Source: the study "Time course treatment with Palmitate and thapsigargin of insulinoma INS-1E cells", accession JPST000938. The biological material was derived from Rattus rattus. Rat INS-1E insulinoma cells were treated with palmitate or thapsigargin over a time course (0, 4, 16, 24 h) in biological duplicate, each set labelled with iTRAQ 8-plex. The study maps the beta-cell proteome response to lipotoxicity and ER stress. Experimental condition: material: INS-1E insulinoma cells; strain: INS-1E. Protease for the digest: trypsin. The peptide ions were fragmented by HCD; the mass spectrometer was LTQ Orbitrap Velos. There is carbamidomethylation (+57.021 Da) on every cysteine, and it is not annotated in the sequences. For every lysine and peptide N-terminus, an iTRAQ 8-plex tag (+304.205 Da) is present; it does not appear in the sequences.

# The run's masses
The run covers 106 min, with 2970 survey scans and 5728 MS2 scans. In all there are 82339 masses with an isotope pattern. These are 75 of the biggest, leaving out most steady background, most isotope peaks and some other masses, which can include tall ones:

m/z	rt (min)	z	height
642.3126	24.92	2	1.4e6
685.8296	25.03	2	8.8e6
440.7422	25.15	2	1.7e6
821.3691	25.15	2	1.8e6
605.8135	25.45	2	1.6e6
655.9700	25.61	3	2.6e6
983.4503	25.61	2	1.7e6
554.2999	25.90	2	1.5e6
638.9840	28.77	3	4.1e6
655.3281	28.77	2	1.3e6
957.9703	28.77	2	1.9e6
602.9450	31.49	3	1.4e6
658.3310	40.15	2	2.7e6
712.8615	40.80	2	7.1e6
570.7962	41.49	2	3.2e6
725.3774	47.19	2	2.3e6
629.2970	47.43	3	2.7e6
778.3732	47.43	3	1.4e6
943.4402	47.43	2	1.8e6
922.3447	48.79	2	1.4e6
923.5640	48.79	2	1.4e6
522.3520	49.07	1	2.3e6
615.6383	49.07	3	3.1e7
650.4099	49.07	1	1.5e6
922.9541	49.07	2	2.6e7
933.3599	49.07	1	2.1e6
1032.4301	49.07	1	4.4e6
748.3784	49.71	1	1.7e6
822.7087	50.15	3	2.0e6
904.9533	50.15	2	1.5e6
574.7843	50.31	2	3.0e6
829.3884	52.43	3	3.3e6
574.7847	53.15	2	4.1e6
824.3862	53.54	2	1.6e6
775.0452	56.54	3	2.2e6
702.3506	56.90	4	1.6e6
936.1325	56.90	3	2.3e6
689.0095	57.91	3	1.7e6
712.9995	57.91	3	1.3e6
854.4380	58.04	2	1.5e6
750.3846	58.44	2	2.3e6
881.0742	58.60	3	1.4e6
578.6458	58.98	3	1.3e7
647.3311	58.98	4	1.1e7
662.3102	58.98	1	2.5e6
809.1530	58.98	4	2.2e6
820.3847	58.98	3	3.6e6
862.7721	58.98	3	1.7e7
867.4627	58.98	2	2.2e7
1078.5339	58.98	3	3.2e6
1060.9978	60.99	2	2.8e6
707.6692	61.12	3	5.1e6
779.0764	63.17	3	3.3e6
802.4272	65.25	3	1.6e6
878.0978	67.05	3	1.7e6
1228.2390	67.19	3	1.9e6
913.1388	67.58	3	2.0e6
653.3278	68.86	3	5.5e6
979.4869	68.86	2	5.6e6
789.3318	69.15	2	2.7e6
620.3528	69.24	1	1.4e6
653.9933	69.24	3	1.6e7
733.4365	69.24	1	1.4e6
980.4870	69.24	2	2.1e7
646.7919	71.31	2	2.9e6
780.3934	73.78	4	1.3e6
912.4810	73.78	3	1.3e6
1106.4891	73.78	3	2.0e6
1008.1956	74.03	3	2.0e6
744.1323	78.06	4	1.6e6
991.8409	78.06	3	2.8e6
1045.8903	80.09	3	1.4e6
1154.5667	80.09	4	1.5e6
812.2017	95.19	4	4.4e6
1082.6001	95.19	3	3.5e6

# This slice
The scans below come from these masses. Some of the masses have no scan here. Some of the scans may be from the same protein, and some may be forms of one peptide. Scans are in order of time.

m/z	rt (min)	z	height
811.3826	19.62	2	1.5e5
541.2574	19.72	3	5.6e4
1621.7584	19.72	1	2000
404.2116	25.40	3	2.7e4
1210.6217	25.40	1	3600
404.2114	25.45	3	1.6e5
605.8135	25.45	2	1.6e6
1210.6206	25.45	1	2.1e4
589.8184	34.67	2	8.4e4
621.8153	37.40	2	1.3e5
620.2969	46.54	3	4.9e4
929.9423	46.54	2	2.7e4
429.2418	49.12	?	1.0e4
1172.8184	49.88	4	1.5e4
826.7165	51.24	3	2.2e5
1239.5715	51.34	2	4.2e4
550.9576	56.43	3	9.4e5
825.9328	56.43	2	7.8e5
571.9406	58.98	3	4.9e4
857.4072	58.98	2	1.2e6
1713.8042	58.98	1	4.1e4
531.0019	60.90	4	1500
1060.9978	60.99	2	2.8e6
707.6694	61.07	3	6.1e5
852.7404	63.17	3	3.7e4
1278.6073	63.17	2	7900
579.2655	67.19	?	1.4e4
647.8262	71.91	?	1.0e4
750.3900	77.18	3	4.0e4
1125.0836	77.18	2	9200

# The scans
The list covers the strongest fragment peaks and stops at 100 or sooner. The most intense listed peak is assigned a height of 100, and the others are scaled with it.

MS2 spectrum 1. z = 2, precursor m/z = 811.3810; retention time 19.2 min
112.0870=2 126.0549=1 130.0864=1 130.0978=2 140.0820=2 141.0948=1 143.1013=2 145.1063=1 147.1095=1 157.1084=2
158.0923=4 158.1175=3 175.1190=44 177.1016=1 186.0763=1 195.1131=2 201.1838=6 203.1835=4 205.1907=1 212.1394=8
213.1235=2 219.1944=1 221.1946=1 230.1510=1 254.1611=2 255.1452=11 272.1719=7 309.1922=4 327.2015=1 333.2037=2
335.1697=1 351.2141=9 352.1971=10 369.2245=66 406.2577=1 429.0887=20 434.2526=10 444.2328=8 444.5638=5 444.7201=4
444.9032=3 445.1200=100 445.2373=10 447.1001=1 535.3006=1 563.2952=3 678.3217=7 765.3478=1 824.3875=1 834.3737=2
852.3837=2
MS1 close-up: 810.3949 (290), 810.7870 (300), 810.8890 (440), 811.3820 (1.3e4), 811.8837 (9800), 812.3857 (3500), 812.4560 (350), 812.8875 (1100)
What each peak is:
- 369.2245: y3
- 175.1190: y1
- 255.1452: y2-NH3
- 352.1971: y3-NH3
- 434.2526: b1
- 351.2141: y3-H2O
- 678.3217: b3
- 272.1719: y2
- 158.0923: y1-NH3
- 563.2952: b2
- 195.1131: internal PP
- 112.0870: R-NH3 immonium
- 254.1611: y2-H2O
- 157.1084: y1-H2O
- 834.3737: b5-H2O
- 852.3837: b5
- 535.3006: a2
- 765.3478: b4
- 406.2577: a1
- 824.3875: a5
Candidates, best first:
* EEDSSAGTGDPPR (99%)

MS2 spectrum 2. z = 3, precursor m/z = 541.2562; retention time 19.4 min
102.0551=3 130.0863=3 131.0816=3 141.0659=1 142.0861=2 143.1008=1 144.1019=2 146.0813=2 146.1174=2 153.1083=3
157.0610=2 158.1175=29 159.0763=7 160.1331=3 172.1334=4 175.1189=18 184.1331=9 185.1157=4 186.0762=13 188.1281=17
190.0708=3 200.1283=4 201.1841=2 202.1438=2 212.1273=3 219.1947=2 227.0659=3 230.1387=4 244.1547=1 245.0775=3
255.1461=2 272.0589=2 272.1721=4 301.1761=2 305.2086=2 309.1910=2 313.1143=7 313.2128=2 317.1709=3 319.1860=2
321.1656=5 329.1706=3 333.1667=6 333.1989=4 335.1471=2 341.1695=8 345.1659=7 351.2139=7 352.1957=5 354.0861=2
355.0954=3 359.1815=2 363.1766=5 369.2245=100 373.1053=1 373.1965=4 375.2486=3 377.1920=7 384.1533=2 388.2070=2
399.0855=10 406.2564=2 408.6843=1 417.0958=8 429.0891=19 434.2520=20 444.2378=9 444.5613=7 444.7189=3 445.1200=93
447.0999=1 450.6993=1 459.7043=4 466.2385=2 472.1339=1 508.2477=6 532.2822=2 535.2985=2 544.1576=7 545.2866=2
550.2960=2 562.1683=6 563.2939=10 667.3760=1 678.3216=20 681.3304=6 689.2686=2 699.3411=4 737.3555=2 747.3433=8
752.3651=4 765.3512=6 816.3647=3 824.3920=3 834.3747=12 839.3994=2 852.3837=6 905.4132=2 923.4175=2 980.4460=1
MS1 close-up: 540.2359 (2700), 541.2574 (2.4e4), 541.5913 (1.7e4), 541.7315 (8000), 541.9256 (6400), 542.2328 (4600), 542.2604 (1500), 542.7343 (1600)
The same neutral mass as scan 1, in a different charge state and at about the same time. The peaks in common include that scan's b1, b2, b3, b4, b5, y1, y2 and y3.
What each peak is:
- 369.2245: y3
- 434.2520: b1
- 678.3216: b3
- 175.1189: y1
- 834.3747: b5-H2O
- 563.2939: b2
- 341.1695: y7-H2O++
- 747.3433: b4-H2O
- 351.2139: y3-H2O
- 765.3512: b4
- 681.3304: y7-H2O
- 852.3837: b5
- 352.1957: y3-NH3
- 272.1721: y2
- 699.3411: y7
- 185.1157: y3++
- 752.3651: y8-H2O
- 102.0551: E immonium
- 824.3920: a5
- 305.2086: whole tag
- 466.2385: y4-H2O
- 255.1461: y2-NH3
- 923.4175: b6
- 535.2985: a2
- 545.2866: b2-H2O
- 839.3994: y9-H2O
- 406.2564: a1
- 905.4132: b6-H2O
- 737.3555: a4
- 980.4460: b7
Candidates, best first:
* EEDSSAGTGDPPR (99%)

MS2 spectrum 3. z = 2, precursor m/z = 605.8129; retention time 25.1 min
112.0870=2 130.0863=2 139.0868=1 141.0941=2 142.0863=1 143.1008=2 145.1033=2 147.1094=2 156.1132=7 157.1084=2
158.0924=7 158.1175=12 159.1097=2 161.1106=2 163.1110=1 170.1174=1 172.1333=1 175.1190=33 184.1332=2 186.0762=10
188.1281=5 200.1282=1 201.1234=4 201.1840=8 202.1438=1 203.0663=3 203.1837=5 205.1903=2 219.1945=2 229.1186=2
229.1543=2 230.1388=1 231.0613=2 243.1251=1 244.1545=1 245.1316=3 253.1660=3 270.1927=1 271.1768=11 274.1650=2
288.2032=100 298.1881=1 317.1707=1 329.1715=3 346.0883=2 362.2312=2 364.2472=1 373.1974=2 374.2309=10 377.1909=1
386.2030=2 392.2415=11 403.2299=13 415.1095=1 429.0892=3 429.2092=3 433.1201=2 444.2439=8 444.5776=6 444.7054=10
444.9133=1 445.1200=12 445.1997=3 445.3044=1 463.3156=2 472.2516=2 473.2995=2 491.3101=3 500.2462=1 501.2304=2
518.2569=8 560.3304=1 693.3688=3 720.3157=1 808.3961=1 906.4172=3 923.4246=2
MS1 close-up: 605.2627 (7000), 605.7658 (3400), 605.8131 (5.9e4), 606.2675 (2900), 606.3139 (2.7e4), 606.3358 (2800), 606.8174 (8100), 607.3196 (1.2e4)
What each peak is:
- 288.2032: y2
- 175.1190: y1
- 403.2299: y3
- 392.2415: b1
- 271.1768: y2-NH3
- 518.2569: y4
- 158.0924: y1-NH3
- 201.1234: internal DI-CO
- 693.3688: b4
- 491.3101: b2
- 203.0663: internal SD
- 923.4246: b6
- 463.3156: a2
- 433.1201: internal SDN(+0.98)D
- 346.0883: internal DN(+0.98)D
- 112.0870: R-NH3 immonium
- 473.2995: b2-H2O
- 386.2030: y3-NH3
- 501.2304: y4-NH3
- 231.0613: internal DN(+0.98)
- 229.1186: internal DI
- 157.1084: y1-H2O
- 500.2462: y4-H2O
- 364.2472: a1
- 270.1927: y2-H2O
- 720.3157: y6
- 560.3304: b3-H2O
- 808.3961: b5
Candidates, best first:
* SVSDN(+0.98)DIR (99%)

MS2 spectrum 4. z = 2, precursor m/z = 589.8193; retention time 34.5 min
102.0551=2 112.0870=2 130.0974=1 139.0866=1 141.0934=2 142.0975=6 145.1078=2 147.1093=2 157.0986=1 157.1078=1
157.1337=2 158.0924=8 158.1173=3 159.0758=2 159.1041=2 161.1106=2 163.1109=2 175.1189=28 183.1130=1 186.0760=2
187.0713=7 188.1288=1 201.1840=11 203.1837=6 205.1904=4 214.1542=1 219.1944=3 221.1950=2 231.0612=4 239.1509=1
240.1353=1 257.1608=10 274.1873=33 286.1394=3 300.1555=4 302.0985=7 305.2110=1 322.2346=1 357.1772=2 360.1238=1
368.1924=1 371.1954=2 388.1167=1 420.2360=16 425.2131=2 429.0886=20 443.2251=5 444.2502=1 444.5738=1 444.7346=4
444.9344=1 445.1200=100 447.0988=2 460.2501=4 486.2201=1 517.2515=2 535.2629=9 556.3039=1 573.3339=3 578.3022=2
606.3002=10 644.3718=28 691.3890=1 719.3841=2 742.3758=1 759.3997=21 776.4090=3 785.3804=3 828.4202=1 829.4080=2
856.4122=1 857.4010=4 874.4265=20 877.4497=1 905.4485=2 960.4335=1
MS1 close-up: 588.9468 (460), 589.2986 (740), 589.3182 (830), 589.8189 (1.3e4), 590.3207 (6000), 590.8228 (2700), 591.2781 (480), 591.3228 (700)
What each peak is:
- 274.1873: y2
- 644.3718: y6
- 175.1189: y1
- 759.3997: y7
- 420.2360: b1
- 606.3002: b3
- 257.1608: y2-NH3
- 535.2629: b2
- 158.0924: y1-NH3
- 187.0713: internal DA
- 443.2251: y4-NH3
- 460.2501: y4
- 300.1555: internal DAI
- 776.4090: b5
- 573.3339: y5
- 286.1394: internal GEV
- 905.4485: b6
- 112.0870: R-NH3 immonium
- 371.1954: y7-H2O++
- 357.1772: internal DAIG
- 719.3841: b4
- 159.0758: internal DA-CO
- 517.2515: b2-H2O
- 578.3022: a3
- 102.0551: E immonium
- 157.1078: y1-H2O
- 305.2110: whole tag
- 742.3758: y7-NH3
- 877.4497: a6
- 556.3039: y5-NH3
- 691.3890: a4
Candidates, best first:
* N(+0.98)DAIGEVR (99%)

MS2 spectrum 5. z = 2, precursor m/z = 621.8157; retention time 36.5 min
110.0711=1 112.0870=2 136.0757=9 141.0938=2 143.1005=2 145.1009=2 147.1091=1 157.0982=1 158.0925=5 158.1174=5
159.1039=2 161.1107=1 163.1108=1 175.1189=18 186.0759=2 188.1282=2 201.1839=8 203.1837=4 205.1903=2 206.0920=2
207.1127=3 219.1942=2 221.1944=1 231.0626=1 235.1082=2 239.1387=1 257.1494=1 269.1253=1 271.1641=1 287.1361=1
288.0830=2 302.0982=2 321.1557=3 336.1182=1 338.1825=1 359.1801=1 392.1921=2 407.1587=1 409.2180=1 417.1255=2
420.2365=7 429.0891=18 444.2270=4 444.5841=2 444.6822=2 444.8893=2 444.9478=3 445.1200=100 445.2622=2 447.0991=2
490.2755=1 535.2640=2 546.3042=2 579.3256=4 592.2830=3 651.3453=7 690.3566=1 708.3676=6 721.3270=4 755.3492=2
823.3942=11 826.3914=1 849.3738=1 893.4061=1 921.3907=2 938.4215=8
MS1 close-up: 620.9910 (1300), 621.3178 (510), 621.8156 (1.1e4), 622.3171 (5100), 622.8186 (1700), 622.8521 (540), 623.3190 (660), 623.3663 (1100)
What each peak is: none made
Candidates, best first: none found

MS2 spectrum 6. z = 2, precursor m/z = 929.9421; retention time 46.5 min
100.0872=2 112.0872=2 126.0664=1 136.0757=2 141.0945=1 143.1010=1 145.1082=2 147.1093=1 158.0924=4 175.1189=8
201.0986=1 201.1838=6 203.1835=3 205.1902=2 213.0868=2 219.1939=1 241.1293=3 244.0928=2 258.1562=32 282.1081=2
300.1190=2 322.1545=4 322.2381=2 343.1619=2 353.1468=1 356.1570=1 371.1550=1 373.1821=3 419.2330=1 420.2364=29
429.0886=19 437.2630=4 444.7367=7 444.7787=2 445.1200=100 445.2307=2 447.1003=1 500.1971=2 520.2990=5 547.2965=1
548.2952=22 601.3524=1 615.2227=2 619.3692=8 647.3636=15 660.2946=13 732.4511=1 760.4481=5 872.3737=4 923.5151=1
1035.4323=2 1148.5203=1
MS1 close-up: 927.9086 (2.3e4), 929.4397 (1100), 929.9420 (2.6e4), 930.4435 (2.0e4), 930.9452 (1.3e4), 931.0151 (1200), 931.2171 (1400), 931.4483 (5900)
What each peak is:
- 258.1562: y2-CH4SO
- 420.2364: b1
- 548.2952: b2
- 647.3636: b3
- 660.2946: y6-CH4SO
- 175.1189: y1
- 619.3692: a3
- 760.4481: b4
- 520.2990: a2
- 322.1545: y2
- 872.3737: y8-CH4SO
- 158.0924: y1-NH3
- 373.1821: y3-CH4SO
- 300.1190: internal PDS
- 500.1971: internal PDSAE
- 1035.4323: y9-CH4SO
- 615.2227: internal PDSAED
- 136.0757: Y immonium
- 112.0872: R-NH3 immonium
- 282.1081: internal PDS-H2O
- 732.4511: a4
- 371.1550: internal PDSA
- 1148.5203: y10-CH4SO
- 923.5151: b5
Candidates, best first:
* DQVIYPDSAEDM(+15.99)R (99%)

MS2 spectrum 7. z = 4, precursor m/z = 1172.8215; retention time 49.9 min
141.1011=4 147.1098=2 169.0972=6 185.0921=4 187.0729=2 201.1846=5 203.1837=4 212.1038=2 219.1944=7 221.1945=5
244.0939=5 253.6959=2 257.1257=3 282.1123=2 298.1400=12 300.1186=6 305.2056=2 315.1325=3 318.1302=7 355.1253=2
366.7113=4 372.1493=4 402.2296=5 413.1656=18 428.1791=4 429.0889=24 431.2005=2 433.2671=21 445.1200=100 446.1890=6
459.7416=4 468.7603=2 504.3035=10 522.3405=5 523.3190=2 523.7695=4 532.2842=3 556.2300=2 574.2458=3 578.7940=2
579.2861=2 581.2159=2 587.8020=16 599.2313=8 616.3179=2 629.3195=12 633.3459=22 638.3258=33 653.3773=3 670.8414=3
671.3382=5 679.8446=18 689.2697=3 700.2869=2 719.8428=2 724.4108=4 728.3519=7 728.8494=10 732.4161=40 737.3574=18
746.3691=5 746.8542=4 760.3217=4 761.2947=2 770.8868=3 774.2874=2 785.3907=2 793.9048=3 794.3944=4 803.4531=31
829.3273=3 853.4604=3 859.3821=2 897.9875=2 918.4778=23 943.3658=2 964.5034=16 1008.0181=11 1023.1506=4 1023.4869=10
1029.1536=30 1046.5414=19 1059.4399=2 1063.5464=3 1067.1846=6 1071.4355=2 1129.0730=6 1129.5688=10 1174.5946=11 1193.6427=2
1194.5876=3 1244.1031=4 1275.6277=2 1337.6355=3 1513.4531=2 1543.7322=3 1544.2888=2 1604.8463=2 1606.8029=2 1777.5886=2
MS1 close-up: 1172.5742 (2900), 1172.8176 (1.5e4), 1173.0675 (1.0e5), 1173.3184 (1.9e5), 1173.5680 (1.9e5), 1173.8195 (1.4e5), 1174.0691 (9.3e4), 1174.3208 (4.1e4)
What each peak is:
- 732.4161: b4
- 803.4531: b5
- 918.4778: b6
- 633.3459: b3
- 433.2671: b1
- 1046.5414: b7
- 964.5034: y12++
- 298.1400: internal PAE
- 1174.5946: b8
- 1008.0181: y13++
- 1129.5688: y15++ M+1
- 504.3035: b2
- 318.1302: internal TTD
- 300.1186: internal TTD-H2O
- 446.1890: internal QTTD
- 1129.0730: y15++
- 724.4108: y4
- 1244.1031: y17++
- 372.1493: internal DQQ
- 653.3773: y3
- 315.1325: internal ADQ
- 1063.5464: y14-NH3++
- 853.4604: y5
- 1275.6277: b9
- 616.3179: b3-NH3
Candidates, best first:
* QAEVADQQTTDLPAENGETENQSPASEEEKEAKSD (99%)

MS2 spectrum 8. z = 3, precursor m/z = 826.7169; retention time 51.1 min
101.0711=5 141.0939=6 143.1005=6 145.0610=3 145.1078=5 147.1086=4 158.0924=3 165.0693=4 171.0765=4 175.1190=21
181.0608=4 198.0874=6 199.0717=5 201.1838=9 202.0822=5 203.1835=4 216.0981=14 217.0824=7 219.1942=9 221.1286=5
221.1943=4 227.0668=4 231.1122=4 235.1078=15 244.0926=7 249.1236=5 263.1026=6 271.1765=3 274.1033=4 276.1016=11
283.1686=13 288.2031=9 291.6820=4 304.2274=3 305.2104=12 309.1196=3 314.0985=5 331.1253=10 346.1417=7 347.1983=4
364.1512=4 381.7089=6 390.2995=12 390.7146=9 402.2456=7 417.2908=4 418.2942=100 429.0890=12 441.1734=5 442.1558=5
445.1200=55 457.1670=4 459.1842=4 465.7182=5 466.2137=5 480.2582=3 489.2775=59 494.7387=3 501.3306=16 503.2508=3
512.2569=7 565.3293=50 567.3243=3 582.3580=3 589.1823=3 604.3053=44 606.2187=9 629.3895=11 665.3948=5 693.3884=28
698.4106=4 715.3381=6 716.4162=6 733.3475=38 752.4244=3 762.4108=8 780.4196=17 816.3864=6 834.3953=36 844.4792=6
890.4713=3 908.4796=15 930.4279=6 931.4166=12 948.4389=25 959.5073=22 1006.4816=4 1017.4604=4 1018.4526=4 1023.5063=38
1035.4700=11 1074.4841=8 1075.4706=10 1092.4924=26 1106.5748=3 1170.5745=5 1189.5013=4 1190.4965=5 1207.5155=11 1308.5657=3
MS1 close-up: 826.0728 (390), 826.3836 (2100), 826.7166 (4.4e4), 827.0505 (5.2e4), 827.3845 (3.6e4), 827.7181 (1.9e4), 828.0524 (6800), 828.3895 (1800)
What each peak is:
- 418.2942: b1
- 489.2775: y4
- 565.3293: b2
- 604.3053: y5
- 733.3475: y6
- 1023.5063: b6
- 834.3953: y7
- 693.3884: b3
- 1092.4924: y10
- 948.4389: y8
- 959.5073: b6-CH4SO
- 175.1190: y1
- 780.4196: b4
- 501.3306: b2-CH4SO
- 908.4796: b5
- 235.1078: internal DF-CO
- 216.0981: internal QS
- 390.2995: a1
- 931.4166: y8-NH3
- 305.2104: whole tag
- 1035.4700: y9
- 1207.5155: y11
- 276.1016: internal M(+15.99)Q
- 629.3895: b3-CH4SO
- 331.1253: internal SQD
- 1075.4706: y10-NH3
- 288.2031: y2
- 762.4108: b4-H2O
- 1074.4841: y10-H2O
- 402.2456: y3
- 244.0926: internal QD
- 346.1417: internal DFT-H2O
- 217.0824: internal TD
- 844.4792: b5-CH4SO
- 930.4279: y8-H2O
- 816.3864: y7-H2O
- 198.0874: internal QS-H2O
- 716.4162: b4-CH4SO
- 715.3381: y6-H2O
- 263.1026: internal DF
- 199.0717: internal TD-H2O
- 665.3948: a3
- 1170.5745: b7
- 101.0711: Q immonium
- 466.2137: y8-NH3++
- 249.1236: internal FT
- 202.0822: internal SN
- 1190.4965: y11-NH3
- 221.1286: internal FT-CO
- 465.7182: y8-H2O++
- 364.1512: internal DFT
- 459.1842: internal QSQD
- 1018.4526: y9-H2O M+1
- 274.1033: internal TDG
- 231.1122: internal FT-H2O
- 1006.4816: b6-NH3
- 1189.5013: y11-H2O
- 1017.4604: y9-H2O
- 890.4713: b5-H2O
- 1308.5657: y12
- 145.0610: internal GS
- 158.0924: y1-NH3
- 271.1765: y2-NH3
- 752.4244: a4
- 1106.5748: b7-CH4SO
Candidates, best first:
* IM(+15.99)QSQDFTDGSNTEDSNLR (99%)

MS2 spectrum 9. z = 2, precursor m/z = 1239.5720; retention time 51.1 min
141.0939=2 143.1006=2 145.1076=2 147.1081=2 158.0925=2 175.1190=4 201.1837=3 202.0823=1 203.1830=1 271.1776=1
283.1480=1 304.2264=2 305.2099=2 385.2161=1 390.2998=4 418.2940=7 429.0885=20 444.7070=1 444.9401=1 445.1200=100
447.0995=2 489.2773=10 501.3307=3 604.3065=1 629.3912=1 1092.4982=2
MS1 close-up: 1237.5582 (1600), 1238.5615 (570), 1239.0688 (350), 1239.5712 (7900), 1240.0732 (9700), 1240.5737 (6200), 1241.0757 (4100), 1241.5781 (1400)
The same neutral mass as scan 8, in a different charge state and at about the same time. The peaks in common include scan 8's b1, y1, y4, y5 and y10.
What each peak is:
- 489.2773: y4
- 418.2940: b1
- 390.2998: a1
- 175.1190: y1
- 501.3307: b2-CH4SO
- 1092.4982: y10
- 305.2099: whole tag
- 158.0925: y1-NH3
- 604.3065: y5
- 271.1776: y2-NH3
- 385.2161: y3-NH3
- 629.3912: b3-CH4SO
Candidates, best first:
* IM(+15.99)QSQDFTDGSNTEDSNLR (90%)

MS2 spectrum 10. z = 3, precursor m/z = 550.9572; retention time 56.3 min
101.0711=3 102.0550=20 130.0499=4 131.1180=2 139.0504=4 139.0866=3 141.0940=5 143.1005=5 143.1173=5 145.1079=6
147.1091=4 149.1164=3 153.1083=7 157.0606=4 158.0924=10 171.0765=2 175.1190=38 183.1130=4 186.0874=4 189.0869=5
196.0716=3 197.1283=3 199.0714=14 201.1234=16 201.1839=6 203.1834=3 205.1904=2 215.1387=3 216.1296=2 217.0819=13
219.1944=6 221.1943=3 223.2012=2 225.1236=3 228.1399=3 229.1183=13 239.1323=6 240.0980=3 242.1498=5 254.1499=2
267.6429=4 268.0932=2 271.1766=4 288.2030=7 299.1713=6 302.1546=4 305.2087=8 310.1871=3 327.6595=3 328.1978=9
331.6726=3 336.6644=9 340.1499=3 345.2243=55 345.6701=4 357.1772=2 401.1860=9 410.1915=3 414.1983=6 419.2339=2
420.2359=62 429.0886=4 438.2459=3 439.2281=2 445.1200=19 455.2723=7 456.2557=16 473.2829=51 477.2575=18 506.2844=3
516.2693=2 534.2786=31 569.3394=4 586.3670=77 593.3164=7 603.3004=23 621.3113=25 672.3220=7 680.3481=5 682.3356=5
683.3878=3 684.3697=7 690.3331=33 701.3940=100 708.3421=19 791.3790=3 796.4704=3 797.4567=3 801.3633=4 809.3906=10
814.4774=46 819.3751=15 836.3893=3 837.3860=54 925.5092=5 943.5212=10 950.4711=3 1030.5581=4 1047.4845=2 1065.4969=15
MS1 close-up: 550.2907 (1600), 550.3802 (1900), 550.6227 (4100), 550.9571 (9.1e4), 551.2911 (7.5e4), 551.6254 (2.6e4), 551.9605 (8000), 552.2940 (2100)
What each peak is:
- 701.3940: y6
- 586.3670: y5
- 420.2359: b1
- 345.2243: y3
- 837.3860: b6
- 473.2829: y4
- 814.4774: y7
- 175.1190: y1
- 690.3331: b5-H2O
- 534.2786: b3
- 621.3113: b4
- 603.3004: b4-H2O
- 102.0550: E immonium
- 708.3421: b5
- 477.2575: b2
- 201.1234: internal LD-CO
- 456.2557: y4-NH3
- 819.3751: b6-H2O
- 1065.4969: b8
- 199.0714: internal SE-H2O
- 217.0819: internal SE
- 229.1183: internal LD
- 943.5212: y8
- 158.0924: y1-NH3
- 809.3906: a6
- 328.1978: y3-NH3
- 305.2087: whole tag
- 684.3697: y6-NH3
- 593.3164: a4
- 288.2030: y2
- 455.2723: y4-H2O
- 299.1713: internal LQG
- 414.1983: internal DLQG
- 242.1498: internal LQ
- 189.0869: internal SE-CO
- 925.5092: y8-H2O
- 680.3481: a5
- 271.1766: y2-NH3
- 569.3394: y5-NH3
- 186.0874: internal QG
- 1030.5581: y9
- 683.3878: y6-H2O
- 506.2844: a3
- 101.0711: Q immonium
- 950.4711: b7
- 797.4567: y7-NH3
- 796.4704: y7-H2O
- 1047.4845: b8-H2O
- 357.1772: internal DLQ
- 516.2693: b3-H2O
Candidates, best first:
* N(+0.98)GGSSELDLQGIR (99%)

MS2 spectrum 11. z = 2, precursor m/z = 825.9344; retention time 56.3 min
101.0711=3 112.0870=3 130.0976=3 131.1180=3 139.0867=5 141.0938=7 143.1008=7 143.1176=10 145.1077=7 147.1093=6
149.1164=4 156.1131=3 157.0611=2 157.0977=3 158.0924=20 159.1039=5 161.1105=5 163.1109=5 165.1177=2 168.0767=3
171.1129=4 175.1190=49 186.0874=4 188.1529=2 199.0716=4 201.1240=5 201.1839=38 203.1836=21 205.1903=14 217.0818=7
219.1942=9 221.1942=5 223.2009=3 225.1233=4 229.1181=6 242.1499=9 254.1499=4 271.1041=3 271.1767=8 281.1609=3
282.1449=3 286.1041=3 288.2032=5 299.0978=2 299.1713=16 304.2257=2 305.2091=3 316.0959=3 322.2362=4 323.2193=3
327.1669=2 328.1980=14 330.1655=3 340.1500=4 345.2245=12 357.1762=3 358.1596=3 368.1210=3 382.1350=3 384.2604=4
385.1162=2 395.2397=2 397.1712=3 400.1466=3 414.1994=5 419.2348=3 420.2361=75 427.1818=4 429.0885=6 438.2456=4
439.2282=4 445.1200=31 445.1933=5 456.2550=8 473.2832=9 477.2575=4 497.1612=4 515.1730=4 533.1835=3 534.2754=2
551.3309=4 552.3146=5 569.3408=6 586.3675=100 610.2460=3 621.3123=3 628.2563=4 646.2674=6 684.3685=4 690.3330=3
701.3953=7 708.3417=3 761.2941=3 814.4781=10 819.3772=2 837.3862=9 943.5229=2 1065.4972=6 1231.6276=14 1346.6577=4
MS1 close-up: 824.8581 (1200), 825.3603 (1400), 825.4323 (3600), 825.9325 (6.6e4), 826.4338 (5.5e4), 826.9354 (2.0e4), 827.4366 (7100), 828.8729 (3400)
Same neutral mass as scan 10, at another charge and at about the same time. The peaks in common include scan 10's y1, y2, y3, y4, y5, y6, y7 and y8.
What each peak is:
- 586.3675: y5
- 420.2361: b1
- 175.1190: y1
- 158.0924: y1-NH3
- 299.1713: internal LQG
- 1231.6276: y12
- 328.1980: y3-NH3
- 345.2245: y3
- 814.4781: y7
- 143.1176: internal GI-CO
- 242.1499: internal LQ
- 837.3862: b6
- 473.2832: y4
- 271.1767: y2-NH3
- 456.2550: y4-NH3
- 217.0818: internal SE
- 701.3953: y6
- 229.1181: internal LD
- 1065.4972: b8
- 569.3408: y5-NH3
- 201.1240: internal LD-CO
- 414.1994: internal DLQG
- 445.1933: internal SELD
- 288.2032: y2
- 186.0874: internal QG
- 684.3685: y6-NH3
- 199.0716: internal SE-H2O
- 340.1500: internal ELD-H2O
- 171.1129: internal GI
- 477.2575: b2
- 621.3123: b4
- 112.0870: R-NH3 immonium
- 305.2091: whole tag
- 358.1596: internal ELD
- 690.3330: b5-H2O
- 708.3417: b5
- 357.1762: internal DLQ
- 101.0711: Q immonium
- 330.1655: internal SEL
- 819.3772: b6-H2O
- 943.5229: y8
- 534.2754: b3
Candidates, best first:
* N(+0.98)GGSSELDLQGIR (99%)

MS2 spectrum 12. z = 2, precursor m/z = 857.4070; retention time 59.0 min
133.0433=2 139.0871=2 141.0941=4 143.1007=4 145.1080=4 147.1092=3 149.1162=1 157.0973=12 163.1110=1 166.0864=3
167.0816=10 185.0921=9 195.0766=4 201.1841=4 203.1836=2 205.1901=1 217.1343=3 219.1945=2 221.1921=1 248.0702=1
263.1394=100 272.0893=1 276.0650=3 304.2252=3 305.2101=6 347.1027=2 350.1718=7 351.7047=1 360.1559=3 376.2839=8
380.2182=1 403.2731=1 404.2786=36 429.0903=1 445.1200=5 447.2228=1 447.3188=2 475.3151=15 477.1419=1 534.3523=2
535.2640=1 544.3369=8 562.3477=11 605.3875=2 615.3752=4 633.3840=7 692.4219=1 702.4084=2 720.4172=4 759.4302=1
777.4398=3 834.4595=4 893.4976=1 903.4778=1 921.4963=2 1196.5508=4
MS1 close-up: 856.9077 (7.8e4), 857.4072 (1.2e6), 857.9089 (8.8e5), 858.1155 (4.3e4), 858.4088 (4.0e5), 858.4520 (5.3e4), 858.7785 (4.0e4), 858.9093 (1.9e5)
What each peak is:
- 263.1394: y2
- 404.2786: b1
- 475.3151: b2
- 157.0973: internal PS-CO
- 562.3477: b3
- 167.0816: internal PS-H2O
- 185.0921: internal PS
- 544.3369: b3-H2O
- 376.2839: a1
- 633.3840: b4
- 350.1718: y3
- 305.2101: whole tag
- 720.4172: b5
- 834.4595: b7
- 615.3752: b4-H2O
- 1196.5508: b10
- 276.0650: internal CD
- 777.4398: b6
- 166.0864: y1
- 133.0433: C(cam) immonium
- 605.3875: a4
- 534.3523: a3
- 347.1027: internal CDA
- 702.4084: b5-H2O
- 447.3188: a2
- 921.4963: b8
- 903.4778: b8-H2O
- 447.2228: y4
- 759.4302: b6-H2O
- 248.0702: internal SC
- 893.4976: a8
- 692.4219: a5
Candidates, best first:
* VASASGGSCDAPSPF (99%)

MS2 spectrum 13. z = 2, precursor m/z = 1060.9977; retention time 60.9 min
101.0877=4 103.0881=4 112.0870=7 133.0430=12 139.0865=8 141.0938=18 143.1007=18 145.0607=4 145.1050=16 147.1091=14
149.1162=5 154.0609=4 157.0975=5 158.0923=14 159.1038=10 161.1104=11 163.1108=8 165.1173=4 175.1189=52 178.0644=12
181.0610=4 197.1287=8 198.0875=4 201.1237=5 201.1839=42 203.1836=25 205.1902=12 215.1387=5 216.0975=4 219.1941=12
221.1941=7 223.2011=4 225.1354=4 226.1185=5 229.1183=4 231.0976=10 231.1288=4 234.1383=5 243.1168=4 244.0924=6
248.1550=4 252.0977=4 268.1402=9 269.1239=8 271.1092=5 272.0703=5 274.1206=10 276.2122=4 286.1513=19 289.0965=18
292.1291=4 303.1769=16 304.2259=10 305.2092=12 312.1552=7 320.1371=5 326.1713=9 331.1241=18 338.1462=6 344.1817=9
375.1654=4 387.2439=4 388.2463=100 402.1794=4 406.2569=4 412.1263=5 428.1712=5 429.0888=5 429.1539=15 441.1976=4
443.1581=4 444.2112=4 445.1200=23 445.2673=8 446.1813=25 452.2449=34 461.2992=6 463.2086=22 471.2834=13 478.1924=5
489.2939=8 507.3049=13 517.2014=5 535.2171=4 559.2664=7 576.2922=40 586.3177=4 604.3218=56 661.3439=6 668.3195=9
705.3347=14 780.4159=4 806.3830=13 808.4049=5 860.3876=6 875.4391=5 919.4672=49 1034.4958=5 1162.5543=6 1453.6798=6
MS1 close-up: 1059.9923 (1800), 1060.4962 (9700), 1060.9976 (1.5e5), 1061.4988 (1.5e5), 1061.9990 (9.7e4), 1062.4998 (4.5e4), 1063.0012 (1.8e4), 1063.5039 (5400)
What each peak is:
- 604.3218: b3-CH4SO
- 175.1189: y1
- 919.4672: y7
- 576.2922: y4
- 452.2449: b1
- 446.1813: y3-NH3
- 463.2086: y3
- 286.1513: y2-NH3
- 331.1241: internal SGAD
- 303.1769: y2
- 705.3347: y5
- 158.0923: y1-NH3
- 806.3830: y6
- 305.2092: whole tag
- 133.0430: C(cam) immonium
- 274.1206: internal GFS-H2O
- 668.3195: b3
- 326.1713: internal LTE-H2O
- 344.1817: internal LTE
- 489.2939: b2-CH4SO
- 112.0870: R-NH3 immonium
- 559.2664: y4-NH3
- 1453.6798: y13
- 1162.5543: y10
- 244.0924: internal GAD
- 661.3439: b4-CH4SO
- 808.4049: b5-CH4SO
- 1034.4958: y8
- 292.1291: internal GFS
- 198.0875: internal SGA-H2O
- 402.1794: internal ICQ
- 216.0975: internal SGA
Candidates, best first:
* M(+15.99)TN(+0.98)GFSGADLTEICQR (95%)

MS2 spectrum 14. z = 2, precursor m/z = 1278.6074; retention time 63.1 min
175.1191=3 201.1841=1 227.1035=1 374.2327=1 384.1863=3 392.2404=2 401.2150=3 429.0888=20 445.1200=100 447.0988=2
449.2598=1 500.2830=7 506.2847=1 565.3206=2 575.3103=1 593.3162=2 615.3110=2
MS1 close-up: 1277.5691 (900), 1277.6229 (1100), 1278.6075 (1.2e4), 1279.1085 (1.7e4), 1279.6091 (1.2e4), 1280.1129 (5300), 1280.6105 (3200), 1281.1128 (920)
What each peak is:
- 500.2830: y4
- 175.1191: y1
- 384.1863: y3-NH3
- 401.2150: y3
- 593.3162: b4
- 615.3110: y5
- 565.3206: a4
- 392.2404: b1
- 506.2847: b3
- 575.3103: b4-H2O
- 449.2598: b2
Candidates, best first:
* SGGSPLSPVIYDSDM(+15.99)DDVPER (90%)

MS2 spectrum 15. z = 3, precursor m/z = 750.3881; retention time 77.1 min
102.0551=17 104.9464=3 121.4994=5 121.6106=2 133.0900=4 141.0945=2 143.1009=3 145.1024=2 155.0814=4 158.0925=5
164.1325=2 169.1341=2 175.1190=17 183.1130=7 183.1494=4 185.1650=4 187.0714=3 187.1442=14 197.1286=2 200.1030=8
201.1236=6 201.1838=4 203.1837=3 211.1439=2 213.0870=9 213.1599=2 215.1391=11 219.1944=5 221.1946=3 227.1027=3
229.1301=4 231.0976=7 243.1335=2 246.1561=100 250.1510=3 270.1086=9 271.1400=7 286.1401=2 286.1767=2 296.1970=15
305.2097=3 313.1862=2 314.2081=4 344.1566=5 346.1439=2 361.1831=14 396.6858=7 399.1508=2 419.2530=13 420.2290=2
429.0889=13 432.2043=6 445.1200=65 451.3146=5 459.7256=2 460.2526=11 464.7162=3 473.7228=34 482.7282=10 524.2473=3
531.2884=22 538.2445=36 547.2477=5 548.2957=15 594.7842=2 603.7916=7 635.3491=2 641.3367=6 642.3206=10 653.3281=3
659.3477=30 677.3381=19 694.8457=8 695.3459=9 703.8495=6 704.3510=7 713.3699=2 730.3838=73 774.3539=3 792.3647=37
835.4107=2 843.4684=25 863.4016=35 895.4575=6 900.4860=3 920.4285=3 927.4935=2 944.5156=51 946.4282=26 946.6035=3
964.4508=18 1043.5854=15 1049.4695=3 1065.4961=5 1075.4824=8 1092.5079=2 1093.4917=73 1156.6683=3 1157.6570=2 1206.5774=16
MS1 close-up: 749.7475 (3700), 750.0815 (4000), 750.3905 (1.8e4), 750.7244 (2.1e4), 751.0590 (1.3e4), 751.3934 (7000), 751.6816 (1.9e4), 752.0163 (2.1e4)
What each peak is:
- 246.1561: y2
- 1093.4917: b7
- 730.3838: y7
- 944.5156: y9
- 792.3647: b4
- 863.4016: b5
- 659.3477: y6
- 843.4684: y8
- 531.2884: y5
- 677.3381: b3
- 964.4508: b6
- 175.1190: y1
- 102.0551: E immonium
- 1206.5774: b8
- 296.1970: internal LVT-H2O
- 548.2957: b2
- 1043.5854: y10
- 187.1442: internal TL-CO
- 361.1831: y3
- 419.2530: b1
- 460.2526: y4
- 215.1391: internal TL
- 642.3206: y6-NH3
- 213.0870: internal TE-H2O
- 1075.4824: b7-H2O
- 200.1030: internal AQ
- 231.0976: internal TE
- 271.1400: internal AQA
- 183.1130: internal VT-H2O
- 201.1236: internal VT
- 1065.4961: a7
- 344.1566: y3-NH3
- 158.0925: y1-NH3
- 185.1650: internal LV-CO
- 229.1301: y2-NH3
- 314.2081: internal LVT
- 305.2097: whole tag
- 187.0714: internal DA
- 1156.6683: y11
- 774.3539: b4-H2O
- 197.1286: internal TL-H2O
- 286.1401: internal AVN(+0.98)
- 243.1335: internal EL
- 927.4935: y9-NH3
- 835.4107: a5
- 313.1862: internal LAQ
- 286.1767: internal TLA
- 1157.6570: y11 M+1
- 213.1599: internal LV
Candidates, best first:
* NEEDATELVTLAQAVN(+0.98)AR (99%)

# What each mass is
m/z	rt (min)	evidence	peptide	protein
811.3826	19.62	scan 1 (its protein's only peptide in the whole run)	EEDSSAGTGDPPR	Usp5 (rests on one peptide)
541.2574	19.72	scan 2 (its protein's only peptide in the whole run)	EEDSSAGTGDPPR	Usp5 (rests on one peptide)
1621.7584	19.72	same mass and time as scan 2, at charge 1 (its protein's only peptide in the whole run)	EEDSSAGTGDPPR	Usp5 (rests on one peptide)
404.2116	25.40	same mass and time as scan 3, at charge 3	SVSDN(+0.98)DIR	Vcp
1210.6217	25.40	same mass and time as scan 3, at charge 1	SVSDN(+0.98)DIR	Vcp
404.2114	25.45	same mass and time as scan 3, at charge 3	SVSDN(+0.98)DIR	Vcp
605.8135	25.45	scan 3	SVSDN(+0.98)DIR	Vcp
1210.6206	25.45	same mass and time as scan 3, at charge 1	SVSDN(+0.98)DIR	Vcp
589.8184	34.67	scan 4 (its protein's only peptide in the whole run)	N(+0.98)DAIGEVR	Syt5 (rests on one peptide)
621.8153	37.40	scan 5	unassigned	-
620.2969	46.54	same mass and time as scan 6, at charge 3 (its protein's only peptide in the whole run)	DQVIYPDSAEDM(+15.99)R	Abcd1 (rests on one peptide)
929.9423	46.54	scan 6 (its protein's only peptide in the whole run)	DQVIYPDSAEDM(+15.99)R	Abcd1 (rests on one peptide)
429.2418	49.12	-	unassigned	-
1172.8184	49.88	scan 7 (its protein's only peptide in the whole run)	QAEVADQQTTDLPAENGETENQSPASEEEKEAKSD	Hmgn1 (rests on one peptide)
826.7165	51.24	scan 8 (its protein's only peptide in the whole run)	IM(+15.99)QSQDFTDGSNTEDSNLR	Eeig1 (rests on one peptide)
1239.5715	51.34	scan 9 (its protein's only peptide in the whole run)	IM(+15.99)QSQDFTDGSNTEDSNLR	Eeig1 (rests on one peptide)
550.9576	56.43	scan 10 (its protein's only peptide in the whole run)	N(+0.98)GGSSELDLQGIR	Cnpy2 (rests on one peptide)
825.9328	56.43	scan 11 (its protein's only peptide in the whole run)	N(+0.98)GGSSELDLQGIR	Cnpy2 (rests on one peptide)
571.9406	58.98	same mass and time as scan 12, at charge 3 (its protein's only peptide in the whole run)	VASASGGSCDAPSPF	Dbn1 (rests on one peptide)
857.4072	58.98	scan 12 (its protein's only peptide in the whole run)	VASASGGSCDAPSPF	Dbn1 (rests on one peptide)
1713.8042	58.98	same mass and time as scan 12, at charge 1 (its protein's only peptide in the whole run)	VASASGGSCDAPSPF	Dbn1 (rests on one peptide)
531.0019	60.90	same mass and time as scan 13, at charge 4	M(+15.99)TN(+0.98)GFSGADLTEICQR	Vcp
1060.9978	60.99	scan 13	M(+15.99)TN(+0.98)GFSGADLTEICQR	Vcp
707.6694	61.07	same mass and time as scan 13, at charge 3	M(+15.99)TN(+0.98)GFSGADLTEICQR	Vcp
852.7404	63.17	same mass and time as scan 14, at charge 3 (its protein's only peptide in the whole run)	SGGSPLSPVIYDSDM(+15.99)DDVPER	Sez6l2 (rests on one peptide)
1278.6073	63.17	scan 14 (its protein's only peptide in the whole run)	SGGSPLSPVIYDSDM(+15.99)DDVPER	Sez6l2 (rests on one peptide)
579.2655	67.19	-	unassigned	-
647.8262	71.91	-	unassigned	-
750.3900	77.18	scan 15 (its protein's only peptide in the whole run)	NEEDATELVTLAQAVN(+0.98)AR	Uba1 (rests on one peptide)
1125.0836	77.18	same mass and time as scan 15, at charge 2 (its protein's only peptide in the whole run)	NEEDATELVTLAQAVN(+0.98)AR	Uba1 (rests on one peptide)

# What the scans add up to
- Scans 3 and 13: 2 peptides of Transitional endoplasmic reticulum ATPase (Vcp, P46462, Rattus norvegicus). These scans cover residues 678-693 and 746-753 of its 806 residues.